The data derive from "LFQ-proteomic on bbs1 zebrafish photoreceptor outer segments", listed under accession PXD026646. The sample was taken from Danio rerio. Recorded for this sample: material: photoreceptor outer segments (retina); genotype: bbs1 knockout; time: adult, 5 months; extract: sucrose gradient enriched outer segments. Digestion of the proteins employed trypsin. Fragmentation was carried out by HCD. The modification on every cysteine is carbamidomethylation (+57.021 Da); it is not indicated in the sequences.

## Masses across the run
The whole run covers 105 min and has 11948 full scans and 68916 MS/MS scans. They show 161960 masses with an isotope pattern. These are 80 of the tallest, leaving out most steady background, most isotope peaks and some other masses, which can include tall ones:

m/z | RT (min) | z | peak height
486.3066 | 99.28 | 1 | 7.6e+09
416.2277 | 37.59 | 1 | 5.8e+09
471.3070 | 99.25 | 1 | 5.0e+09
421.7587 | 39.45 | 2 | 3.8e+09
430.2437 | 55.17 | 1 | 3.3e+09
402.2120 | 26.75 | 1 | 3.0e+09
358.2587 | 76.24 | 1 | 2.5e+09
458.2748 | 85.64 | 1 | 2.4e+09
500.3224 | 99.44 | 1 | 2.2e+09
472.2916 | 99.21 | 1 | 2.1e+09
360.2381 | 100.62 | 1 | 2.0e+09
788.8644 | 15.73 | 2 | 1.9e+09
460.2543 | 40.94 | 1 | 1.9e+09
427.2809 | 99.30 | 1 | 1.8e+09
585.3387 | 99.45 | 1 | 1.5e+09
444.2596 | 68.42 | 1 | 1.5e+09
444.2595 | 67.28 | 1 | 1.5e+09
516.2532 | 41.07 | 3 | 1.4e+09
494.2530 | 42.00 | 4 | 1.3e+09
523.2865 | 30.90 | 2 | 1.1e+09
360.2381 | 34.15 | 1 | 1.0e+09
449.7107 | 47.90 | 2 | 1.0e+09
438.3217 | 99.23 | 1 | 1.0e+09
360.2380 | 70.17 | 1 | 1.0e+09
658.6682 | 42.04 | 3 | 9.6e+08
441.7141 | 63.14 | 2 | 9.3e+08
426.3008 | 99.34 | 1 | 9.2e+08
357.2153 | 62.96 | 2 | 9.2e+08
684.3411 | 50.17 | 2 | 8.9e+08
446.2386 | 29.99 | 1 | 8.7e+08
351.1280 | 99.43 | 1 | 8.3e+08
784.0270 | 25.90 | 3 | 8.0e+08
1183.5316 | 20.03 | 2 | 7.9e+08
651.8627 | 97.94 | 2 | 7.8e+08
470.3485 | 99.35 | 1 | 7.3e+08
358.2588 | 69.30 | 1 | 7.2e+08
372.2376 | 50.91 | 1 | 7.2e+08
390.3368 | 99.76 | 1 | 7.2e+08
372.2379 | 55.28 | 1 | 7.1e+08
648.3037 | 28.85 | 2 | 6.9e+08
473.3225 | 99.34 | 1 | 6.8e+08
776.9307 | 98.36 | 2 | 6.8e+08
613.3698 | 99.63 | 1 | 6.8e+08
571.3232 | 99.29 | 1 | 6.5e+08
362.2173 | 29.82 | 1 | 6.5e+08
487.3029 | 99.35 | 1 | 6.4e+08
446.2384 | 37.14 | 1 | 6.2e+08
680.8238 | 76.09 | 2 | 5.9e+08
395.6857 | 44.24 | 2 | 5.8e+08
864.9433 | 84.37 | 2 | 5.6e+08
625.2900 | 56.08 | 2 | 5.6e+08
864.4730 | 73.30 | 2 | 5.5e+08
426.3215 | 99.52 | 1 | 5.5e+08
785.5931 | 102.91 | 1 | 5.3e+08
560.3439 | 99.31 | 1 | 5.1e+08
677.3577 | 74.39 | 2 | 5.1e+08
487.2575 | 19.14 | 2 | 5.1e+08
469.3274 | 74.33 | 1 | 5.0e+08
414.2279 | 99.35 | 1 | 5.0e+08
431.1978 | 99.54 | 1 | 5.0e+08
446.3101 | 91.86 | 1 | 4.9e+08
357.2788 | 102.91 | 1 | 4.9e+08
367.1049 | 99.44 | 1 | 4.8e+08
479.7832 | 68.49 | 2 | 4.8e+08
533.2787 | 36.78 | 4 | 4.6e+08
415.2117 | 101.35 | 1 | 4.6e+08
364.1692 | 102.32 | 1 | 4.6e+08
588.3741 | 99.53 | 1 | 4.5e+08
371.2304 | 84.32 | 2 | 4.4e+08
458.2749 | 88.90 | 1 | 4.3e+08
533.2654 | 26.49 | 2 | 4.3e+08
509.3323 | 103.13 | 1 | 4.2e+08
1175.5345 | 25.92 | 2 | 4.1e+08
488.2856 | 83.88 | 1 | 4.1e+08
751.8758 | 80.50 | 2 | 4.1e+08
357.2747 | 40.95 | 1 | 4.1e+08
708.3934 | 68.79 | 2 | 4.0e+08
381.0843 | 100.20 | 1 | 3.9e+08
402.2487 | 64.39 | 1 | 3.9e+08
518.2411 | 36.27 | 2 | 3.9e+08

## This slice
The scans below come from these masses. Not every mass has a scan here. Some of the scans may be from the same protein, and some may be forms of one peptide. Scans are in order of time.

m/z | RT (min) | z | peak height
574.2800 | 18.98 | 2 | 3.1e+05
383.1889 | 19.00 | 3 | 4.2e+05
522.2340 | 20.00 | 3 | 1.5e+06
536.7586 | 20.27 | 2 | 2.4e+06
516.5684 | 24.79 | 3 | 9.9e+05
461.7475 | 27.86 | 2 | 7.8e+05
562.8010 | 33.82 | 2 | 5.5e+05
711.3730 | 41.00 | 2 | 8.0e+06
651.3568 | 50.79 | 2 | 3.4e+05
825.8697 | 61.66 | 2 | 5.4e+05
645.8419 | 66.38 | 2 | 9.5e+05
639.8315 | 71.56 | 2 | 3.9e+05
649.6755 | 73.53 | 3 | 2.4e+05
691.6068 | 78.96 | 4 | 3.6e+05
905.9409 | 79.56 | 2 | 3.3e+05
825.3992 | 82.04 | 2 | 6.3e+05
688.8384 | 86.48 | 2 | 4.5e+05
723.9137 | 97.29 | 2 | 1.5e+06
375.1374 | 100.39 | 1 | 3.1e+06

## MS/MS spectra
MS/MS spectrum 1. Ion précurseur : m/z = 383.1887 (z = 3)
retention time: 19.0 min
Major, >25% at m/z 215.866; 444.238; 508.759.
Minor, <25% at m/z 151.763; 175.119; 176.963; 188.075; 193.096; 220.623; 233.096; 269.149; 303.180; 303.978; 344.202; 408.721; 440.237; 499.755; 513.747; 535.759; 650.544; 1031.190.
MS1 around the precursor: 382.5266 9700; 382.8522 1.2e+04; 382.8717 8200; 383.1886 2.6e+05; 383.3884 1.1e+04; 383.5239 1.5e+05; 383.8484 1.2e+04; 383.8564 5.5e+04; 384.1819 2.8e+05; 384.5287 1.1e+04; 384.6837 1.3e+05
ID: MEAERENIR, probability 99%
Fragment matches: 175.119 = y1, 233.096 = a2, 344.202 = y5^2, 408.721 = y6^2, 444.238 = y7^2, 499.755 = y8-H2O^2, 508.759 = y8^2

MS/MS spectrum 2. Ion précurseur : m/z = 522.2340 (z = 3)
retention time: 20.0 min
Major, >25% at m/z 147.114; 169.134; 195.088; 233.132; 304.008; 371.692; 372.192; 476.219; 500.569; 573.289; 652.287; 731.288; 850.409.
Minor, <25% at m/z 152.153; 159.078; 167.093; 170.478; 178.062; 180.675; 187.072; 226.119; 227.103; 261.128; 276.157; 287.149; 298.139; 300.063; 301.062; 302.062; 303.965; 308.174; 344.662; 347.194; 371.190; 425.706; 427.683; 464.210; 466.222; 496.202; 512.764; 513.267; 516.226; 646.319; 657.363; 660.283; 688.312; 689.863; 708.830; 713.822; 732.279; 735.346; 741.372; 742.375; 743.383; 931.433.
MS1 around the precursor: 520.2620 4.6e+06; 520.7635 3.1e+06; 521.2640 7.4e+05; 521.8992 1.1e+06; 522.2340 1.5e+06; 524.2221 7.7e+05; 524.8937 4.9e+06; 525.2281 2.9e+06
ID: M[+15.9949]LGGEEDKDPEAEK with an M+1 precursor, probability 99%
Fragment matches: 147.114 = y1, 233.132 = a2, 261.128 = b2, 276.157 = y2, 287.149 = y5^2, 298.139 = int PEA, 344.662 = y6^2, 347.194 = y3, 466.222 = y8^2, 496.202 = b9^2, 500.569 = prec-CH4SO^3, 516.226 = prec-NH3^3, 573.289 = y5, 652.287 = y12^2, 688.312 = y6, 708.830 = y13^2, 931.433 = y8

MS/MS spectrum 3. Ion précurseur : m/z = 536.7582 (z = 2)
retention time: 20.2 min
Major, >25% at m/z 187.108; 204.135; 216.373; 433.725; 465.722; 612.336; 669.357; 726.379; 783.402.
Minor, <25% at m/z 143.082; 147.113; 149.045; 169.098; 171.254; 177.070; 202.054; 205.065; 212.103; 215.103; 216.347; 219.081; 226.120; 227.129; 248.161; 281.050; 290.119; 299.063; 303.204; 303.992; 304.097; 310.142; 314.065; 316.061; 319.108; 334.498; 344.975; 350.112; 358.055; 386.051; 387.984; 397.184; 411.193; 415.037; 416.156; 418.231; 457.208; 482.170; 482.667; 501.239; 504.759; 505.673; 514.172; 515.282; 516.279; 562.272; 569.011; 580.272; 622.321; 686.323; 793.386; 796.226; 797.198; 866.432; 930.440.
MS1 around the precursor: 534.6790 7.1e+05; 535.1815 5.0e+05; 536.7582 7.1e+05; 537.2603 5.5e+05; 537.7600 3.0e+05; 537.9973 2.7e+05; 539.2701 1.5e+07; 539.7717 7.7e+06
ID: AAM[+15.9949]GGGPPDVGK, probability 99%
Fragment matches: 143.082 = b2, 147.113 = y1, 177.070 = int M[+15.9949]G-CO, 187.108 = y2-NH3, 204.135 = y2, 205.065 = int M[+15.9949]G, 212.103 = int GGP, 215.103 = int DV, 219.081 = int AM[+15.9949], 226.120 = b3-CH4SO, 290.119 = b3, 303.204 = y3, 310.142 = int PPD, 319.108 = int M[+15.9949]GGG, 397.184 = b6-CH4SO, 418.231 = y4, 433.725 = y10-CH4SO^2, 457.208 = y10-NH3^2, 465.722 = y10^2, 501.239 = y11^2, 504.759 = prec-CH4SO^2, 515.282 = y5, 612.336 = y6, 669.357 = y7, 726.379 = y8, 783.402 = y9, 930.440 = y10

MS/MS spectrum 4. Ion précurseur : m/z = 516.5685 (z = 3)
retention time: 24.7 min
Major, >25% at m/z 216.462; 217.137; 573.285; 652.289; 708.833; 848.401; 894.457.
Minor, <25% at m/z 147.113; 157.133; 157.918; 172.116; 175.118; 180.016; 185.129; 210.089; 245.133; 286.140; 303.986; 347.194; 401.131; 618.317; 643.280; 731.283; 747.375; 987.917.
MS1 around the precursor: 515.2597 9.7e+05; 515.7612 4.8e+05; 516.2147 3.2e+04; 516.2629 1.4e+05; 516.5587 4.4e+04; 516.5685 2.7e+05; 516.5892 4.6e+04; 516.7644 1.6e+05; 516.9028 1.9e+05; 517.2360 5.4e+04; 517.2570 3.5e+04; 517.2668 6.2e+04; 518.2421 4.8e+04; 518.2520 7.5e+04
ID: MLGGEEDKDPEAEK, probability 90%
Fragment matches: 147.113 = y1, 217.137 = a2, 245.133 = b2, 347.194 = y3, 573.285 = y5, 643.280 = y12-H2O^2, 652.289 = y12^2, 708.833 = y13^2

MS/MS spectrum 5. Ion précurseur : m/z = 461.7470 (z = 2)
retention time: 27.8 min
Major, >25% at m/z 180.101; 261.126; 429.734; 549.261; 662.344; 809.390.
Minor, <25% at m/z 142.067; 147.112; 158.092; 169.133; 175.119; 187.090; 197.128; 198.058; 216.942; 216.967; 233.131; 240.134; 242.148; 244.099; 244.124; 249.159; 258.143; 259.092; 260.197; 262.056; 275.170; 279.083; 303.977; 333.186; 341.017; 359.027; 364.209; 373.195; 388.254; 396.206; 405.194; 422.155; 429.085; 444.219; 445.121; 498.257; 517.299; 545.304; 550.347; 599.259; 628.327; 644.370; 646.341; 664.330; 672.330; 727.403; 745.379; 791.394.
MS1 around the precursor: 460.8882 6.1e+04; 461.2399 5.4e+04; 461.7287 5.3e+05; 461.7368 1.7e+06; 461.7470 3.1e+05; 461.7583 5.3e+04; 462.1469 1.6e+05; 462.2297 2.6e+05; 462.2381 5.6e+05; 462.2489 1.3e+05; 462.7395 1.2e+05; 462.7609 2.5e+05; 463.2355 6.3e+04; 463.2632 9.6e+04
ID: IYEEIQK, probability 99%
Fragment matches: 147.112 = y1, 249.159 = a2, 258.143 = y2-NH3, 275.170 = y2, 388.254 = y3, 396.206 = y6-H2O^2, 517.299 = y4, 628.327 = y5-H2O, 646.341 = y5, 791.394 = y6-H2O, 809.390 = y6

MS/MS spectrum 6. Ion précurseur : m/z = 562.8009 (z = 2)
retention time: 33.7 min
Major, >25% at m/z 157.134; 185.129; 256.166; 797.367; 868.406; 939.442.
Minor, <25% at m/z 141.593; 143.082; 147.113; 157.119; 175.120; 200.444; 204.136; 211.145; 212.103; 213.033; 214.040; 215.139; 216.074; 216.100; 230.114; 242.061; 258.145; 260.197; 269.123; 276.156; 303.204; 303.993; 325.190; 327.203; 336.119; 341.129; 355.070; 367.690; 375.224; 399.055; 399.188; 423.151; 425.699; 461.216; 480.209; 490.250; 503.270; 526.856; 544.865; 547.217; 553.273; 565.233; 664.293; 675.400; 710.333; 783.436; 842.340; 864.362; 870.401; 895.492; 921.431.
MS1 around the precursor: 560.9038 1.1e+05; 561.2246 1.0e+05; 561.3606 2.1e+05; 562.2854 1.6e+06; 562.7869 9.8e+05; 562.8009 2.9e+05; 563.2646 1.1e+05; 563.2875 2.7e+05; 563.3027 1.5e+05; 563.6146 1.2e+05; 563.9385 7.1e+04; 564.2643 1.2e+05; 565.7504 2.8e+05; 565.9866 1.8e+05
ID: TQGYSTAIVGK, probability 45%; or something unlisted, probability 55%
Fragment matches: 147.113 = y1, 204.136 = y2, 212.103 = b2-H2O, 230.114 = b2, 269.123 = b3-H2O, 303.204 = y3, 503.270 = y10-H2O^2, 675.400 = y7, 895.492 = y9

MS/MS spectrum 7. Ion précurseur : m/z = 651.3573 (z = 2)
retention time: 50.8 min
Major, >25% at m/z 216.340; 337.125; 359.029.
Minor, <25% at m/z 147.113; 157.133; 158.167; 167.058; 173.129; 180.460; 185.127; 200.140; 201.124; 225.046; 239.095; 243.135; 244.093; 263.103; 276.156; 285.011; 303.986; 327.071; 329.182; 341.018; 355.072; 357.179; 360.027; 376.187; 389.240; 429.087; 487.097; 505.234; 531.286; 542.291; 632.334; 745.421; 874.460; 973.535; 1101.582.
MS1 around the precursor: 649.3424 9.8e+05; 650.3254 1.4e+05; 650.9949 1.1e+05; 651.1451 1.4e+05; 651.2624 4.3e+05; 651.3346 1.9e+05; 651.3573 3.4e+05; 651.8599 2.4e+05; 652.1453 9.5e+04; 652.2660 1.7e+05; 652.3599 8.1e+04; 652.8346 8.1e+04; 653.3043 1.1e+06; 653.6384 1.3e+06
ID: SIQVEITPTASR, probability 99%
Fragment matches: 173.129 = a2, 201.124 = b2, 329.182 = b3, 357.179 = int QVE, 531.286 = y5, 542.291 = y10-H2O^2, 632.334 = y6, 745.421 = y7, 874.460 = y8, 973.535 = y9, 1101.582 = y10

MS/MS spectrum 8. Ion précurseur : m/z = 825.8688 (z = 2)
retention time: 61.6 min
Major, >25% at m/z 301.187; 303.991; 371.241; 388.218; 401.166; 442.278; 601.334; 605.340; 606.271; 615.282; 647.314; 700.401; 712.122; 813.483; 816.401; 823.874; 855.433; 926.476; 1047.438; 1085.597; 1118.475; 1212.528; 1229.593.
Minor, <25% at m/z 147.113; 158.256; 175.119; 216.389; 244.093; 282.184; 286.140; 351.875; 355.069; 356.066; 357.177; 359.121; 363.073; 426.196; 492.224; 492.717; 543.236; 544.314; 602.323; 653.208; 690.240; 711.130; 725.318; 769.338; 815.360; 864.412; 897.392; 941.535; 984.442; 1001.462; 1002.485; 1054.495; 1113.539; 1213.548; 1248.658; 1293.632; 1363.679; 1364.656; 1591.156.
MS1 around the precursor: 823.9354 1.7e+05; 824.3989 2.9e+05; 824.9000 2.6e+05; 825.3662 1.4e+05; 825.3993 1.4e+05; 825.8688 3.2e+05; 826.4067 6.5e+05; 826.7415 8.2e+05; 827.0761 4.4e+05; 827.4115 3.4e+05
ID: no reliable match
A peptide near this m/z would explain some peaks: QGTFHSQQSLDYGSQLVGGVSPGK (3+), giving 147.113 = y1, 301.187 = y3, 388.218 = y4, 601.334 = y7, 700.401 = y8, 813.483 = y9, 941.535 = y10, 1085.597 = y12, 1248.658 = y13, 1363.679 = y14

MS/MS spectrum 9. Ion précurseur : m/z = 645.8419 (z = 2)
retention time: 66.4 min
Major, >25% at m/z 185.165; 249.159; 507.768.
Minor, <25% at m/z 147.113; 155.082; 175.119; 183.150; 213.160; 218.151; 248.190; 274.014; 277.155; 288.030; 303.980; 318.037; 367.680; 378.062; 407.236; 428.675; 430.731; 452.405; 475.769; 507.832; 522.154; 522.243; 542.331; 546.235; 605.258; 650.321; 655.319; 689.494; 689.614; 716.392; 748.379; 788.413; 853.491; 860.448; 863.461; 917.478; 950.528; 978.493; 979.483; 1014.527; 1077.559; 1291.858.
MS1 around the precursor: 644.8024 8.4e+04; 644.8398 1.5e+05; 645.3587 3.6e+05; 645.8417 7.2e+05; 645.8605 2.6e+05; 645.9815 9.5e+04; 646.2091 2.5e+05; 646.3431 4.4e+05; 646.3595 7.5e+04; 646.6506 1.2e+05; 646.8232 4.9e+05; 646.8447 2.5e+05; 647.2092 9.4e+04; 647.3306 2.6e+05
ID: YLPGPLQDM[+15.9949]LK, probability 99%
Fragment matches: 147.113 = y1, 155.082 = int PG, 249.159 = a2, 277.155 = b2, 407.236 = y3, 430.731 = y7^2, 475.769 = y9-CH4SO^2, 507.768 = y9^2, 650.321 = y5, 860.448 = y7, 917.478 = y8, 950.528 = y9-CH4SO, 1014.527 = y9
Another precursor seems to contribute: VIVDFSSPNIAK (2+), giving 213.160 = b2, 218.151 = y2, 542.331 = y5, 716.392 = y7, 863.461 = y8, 978.493 = y9, 1077.559 = y10

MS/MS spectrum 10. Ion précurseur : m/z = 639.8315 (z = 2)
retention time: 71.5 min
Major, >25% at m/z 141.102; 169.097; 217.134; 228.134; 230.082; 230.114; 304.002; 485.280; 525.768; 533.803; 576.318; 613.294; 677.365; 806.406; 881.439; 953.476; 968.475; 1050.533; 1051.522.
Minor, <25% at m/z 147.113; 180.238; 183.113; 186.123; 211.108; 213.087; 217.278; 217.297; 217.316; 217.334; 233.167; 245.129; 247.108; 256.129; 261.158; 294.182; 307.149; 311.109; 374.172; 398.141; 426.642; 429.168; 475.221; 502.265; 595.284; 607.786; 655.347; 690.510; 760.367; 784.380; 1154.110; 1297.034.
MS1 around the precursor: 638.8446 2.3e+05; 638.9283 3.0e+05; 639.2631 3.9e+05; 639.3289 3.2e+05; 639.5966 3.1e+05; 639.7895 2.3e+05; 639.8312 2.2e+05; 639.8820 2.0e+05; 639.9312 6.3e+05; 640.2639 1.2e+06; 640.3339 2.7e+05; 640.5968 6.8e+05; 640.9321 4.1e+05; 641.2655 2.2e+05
ID: LNPFETPAFNK with an M+1 precursor, probability 99%
Fragment matches: 147.113 = y1, 211.108 = b2-NH3, 228.134 = b2, 261.158 = y2, 374.172 = int PFE, 475.221 = int PFET, 525.768 = y9^2, 576.318 = y5, 677.365 = y6, 806.406 = y7, 953.476 = y8, 1050.533 = y9

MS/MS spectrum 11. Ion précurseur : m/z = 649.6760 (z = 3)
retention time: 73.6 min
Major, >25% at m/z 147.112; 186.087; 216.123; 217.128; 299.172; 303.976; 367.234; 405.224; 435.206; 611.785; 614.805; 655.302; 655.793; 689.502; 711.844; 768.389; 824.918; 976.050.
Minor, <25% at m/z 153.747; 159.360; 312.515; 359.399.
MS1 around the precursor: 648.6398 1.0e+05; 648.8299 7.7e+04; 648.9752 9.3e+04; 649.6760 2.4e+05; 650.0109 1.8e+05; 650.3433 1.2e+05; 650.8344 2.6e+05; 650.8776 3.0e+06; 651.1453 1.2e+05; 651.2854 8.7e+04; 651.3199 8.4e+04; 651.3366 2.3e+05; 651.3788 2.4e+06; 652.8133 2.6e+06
ID: ANLLLLSPEHEGQCPLR, probability 90%
Fragment matches: 186.087 = b2, 299.172 = b3, 611.785 = y10^2, 655.302 = y11^2, 711.844 = y12^2, 768.389 = y13^2

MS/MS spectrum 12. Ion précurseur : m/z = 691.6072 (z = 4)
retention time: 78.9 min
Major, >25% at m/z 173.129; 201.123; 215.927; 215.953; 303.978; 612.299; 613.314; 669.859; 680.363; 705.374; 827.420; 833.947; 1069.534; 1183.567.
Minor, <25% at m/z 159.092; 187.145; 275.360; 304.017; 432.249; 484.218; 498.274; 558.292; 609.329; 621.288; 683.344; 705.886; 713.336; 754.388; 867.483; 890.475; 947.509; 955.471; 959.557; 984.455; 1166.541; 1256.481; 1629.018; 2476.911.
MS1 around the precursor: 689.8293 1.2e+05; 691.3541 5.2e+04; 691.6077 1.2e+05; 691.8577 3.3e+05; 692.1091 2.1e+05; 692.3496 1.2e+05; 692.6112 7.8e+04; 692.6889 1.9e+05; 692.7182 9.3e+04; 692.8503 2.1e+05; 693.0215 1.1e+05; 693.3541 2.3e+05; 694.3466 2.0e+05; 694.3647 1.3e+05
ID: PSVYHEPSSIGSLALTEGALANHGLSR, probability 90%
Fragment matches: 432.249 = y4, 498.274 = y10^2, 612.299 = b12-H2O^2, 613.314 = y12^2, 621.288 = b12^2, 669.859 = y13^2, 705.374 = y14^2, 713.336 = b6, 754.388 = y7, 827.420 = y24^3, 833.947 = y17^2, 867.483 = y8, 890.475 = y18^2, 984.455 = b9

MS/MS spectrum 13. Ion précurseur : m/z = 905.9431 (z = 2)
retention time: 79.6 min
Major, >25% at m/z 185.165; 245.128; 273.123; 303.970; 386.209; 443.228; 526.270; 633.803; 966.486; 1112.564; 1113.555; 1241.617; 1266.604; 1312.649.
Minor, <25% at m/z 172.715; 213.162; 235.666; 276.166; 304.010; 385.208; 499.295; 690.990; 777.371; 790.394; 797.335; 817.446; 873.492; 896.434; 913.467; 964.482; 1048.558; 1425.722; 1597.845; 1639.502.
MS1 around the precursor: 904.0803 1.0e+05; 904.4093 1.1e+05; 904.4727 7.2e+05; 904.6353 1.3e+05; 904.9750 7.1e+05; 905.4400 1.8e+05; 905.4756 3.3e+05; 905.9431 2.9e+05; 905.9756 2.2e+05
ID: unidentified

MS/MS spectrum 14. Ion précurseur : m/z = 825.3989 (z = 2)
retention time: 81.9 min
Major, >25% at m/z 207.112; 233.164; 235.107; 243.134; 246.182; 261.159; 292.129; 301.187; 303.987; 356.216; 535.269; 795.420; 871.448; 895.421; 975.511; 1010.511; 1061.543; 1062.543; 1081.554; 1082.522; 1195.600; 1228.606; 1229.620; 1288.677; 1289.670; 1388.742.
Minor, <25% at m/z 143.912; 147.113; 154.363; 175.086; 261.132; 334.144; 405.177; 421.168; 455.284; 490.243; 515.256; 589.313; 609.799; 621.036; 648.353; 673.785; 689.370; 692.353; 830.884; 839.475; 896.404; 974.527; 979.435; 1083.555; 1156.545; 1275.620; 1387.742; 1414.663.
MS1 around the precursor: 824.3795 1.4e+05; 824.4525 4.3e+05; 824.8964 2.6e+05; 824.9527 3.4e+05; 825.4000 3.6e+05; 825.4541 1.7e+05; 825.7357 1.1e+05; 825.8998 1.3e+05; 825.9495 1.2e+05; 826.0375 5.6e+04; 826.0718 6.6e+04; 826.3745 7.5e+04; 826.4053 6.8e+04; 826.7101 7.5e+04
ID: AYGEFASQFISDSVK with an M+1 precursor, probability 99%
Fragment matches: 147.113 = y1, 207.112 = a2, 235.107 = b2, 246.182 = y2, 292.129 = b3, 405.177 = int GEFA, 421.168 = b4, 535.269 = y5, 648.353 = y6, 795.420 = y7, 1010.511 = y9, 1081.554 = y10, 1228.606 = y11, 1229.620 = y11 isotope, 1414.663 = y13

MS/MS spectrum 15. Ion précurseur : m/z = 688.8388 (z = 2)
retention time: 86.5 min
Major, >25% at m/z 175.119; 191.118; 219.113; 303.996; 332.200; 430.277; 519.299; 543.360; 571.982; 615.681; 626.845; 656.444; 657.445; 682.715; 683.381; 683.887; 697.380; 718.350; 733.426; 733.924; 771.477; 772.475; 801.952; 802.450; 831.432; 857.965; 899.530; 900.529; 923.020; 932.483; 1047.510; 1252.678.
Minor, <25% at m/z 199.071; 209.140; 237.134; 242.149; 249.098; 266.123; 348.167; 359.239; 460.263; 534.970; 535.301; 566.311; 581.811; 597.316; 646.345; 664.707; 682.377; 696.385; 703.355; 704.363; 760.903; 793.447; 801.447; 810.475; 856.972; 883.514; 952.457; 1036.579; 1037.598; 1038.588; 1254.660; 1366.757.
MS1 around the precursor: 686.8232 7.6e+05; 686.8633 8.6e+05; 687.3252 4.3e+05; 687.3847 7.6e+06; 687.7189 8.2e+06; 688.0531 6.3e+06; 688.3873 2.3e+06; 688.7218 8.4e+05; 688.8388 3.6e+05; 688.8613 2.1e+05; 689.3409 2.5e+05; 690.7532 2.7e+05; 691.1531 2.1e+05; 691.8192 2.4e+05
ID: ESLDTLEEWVR, probability 90%
Fragment matches: 175.119 = y1, 199.071 = b2-H2O, 460.263 = y3, 718.350 = y5, 831.432 = y6, 932.483 = y7, 1047.510 = y8
Another precursor seems to contribute: AFLQHVISQHQDLLAAIR (3+), giving 219.113 = b2, 359.239 = y3, 430.277 = y4, 543.360 = y5, 597.316 = b5, 656.444 = y6, 696.385 = b6, 899.530 = y8

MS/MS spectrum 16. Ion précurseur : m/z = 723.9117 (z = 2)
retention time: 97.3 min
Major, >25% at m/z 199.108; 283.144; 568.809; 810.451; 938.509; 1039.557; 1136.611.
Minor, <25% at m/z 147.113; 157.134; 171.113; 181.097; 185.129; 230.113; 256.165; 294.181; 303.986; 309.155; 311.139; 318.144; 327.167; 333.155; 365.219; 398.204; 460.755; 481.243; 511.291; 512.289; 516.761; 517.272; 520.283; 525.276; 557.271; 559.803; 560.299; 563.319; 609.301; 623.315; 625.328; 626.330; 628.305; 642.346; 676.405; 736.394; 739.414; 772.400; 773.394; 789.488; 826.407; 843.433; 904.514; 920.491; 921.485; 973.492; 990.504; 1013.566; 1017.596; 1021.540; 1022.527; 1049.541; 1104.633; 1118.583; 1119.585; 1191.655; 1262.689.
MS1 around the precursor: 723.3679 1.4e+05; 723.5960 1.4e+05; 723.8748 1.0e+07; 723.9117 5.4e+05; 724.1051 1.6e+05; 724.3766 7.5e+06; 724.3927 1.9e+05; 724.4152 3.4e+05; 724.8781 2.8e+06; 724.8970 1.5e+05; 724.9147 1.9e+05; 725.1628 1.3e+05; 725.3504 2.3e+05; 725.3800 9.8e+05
ID: ALASSLDILPTFAK, probability 90%
Fragment matches: 147.113 = y1, 157.134 = a2, 185.129 = b2, 256.165 = b3, 365.219 = y3, 563.319 = y5, 676.405 = y6, 789.488 = y7, 904.514 = y8, 1017.596 = y9, 1104.633 = y10, 1191.655 = y11, 1262.689 = y12

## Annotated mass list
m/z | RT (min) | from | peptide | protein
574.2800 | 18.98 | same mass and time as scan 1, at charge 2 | MEAERENIR | cplx2a
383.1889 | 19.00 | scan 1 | MEAERENIR | cplx2a
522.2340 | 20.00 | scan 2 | M[+15.9949]LGGEEDKDPEAEK with an M+1 precursor | cplx2a
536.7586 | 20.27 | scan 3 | AAM[+15.9949]GGGPPDVGK | cplx2a
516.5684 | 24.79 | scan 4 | MLGGEEDKDPEAEK | cplx2a
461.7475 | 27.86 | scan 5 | IYEEIQK | nrd1a
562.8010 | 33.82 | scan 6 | TQGYSTAIVGK (only a guess) | arsa, if the peptide is right
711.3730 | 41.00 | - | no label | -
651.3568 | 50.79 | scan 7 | SIQVEITPTASR | hycc1
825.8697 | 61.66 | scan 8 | no label | -
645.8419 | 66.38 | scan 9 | YLPGPLQDM[+15.9949]LK | cplx2a
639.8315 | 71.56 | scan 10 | LNPFETPAFNK with an M+1 precursor | nrd1a
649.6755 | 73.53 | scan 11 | ANLLLLSPEHEGQCPLR | nrd1a
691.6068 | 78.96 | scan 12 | PSVYHEPSSIGSLALTEGALANHGLSR | hycc1
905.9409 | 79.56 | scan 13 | no label | -
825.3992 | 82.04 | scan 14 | AYGEFASQFISDSVK with an M+1 precursor | arsa
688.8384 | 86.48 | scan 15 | ESLDTLEEWVR | nrd1a
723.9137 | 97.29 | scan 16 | ALASSLDILPTFAK | arsa
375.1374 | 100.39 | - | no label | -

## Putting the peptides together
- Scans 1, 2, 3, 4 and 9: 4 peptides of Complexin 2 (cplx2a, Q6DHG4). These scans cover residues 7-32, 56-64 and 122-132 of its 133 residues.
- Scans 5, 10, 11 and 15: 4 peptides of Nardilysin (nrd1a, A0AC58HPQ1). These scans cover residues 322-332, 352-362, 476-482 and 542-558 of its 1091 residues.
- Scans 7 and 12: 2 peptides of Hyccin (hycc1, Q6P121). These scans cover residues 133-159 and 300-311 of its 518 residues.
- Scans 14 and 16: 2 peptides of Arylsulfatase A (arsa, A0A8M1N4V1). These scans cover residues 203-217 and 332-345 of its 503 residues. Scan 6 may belong here too.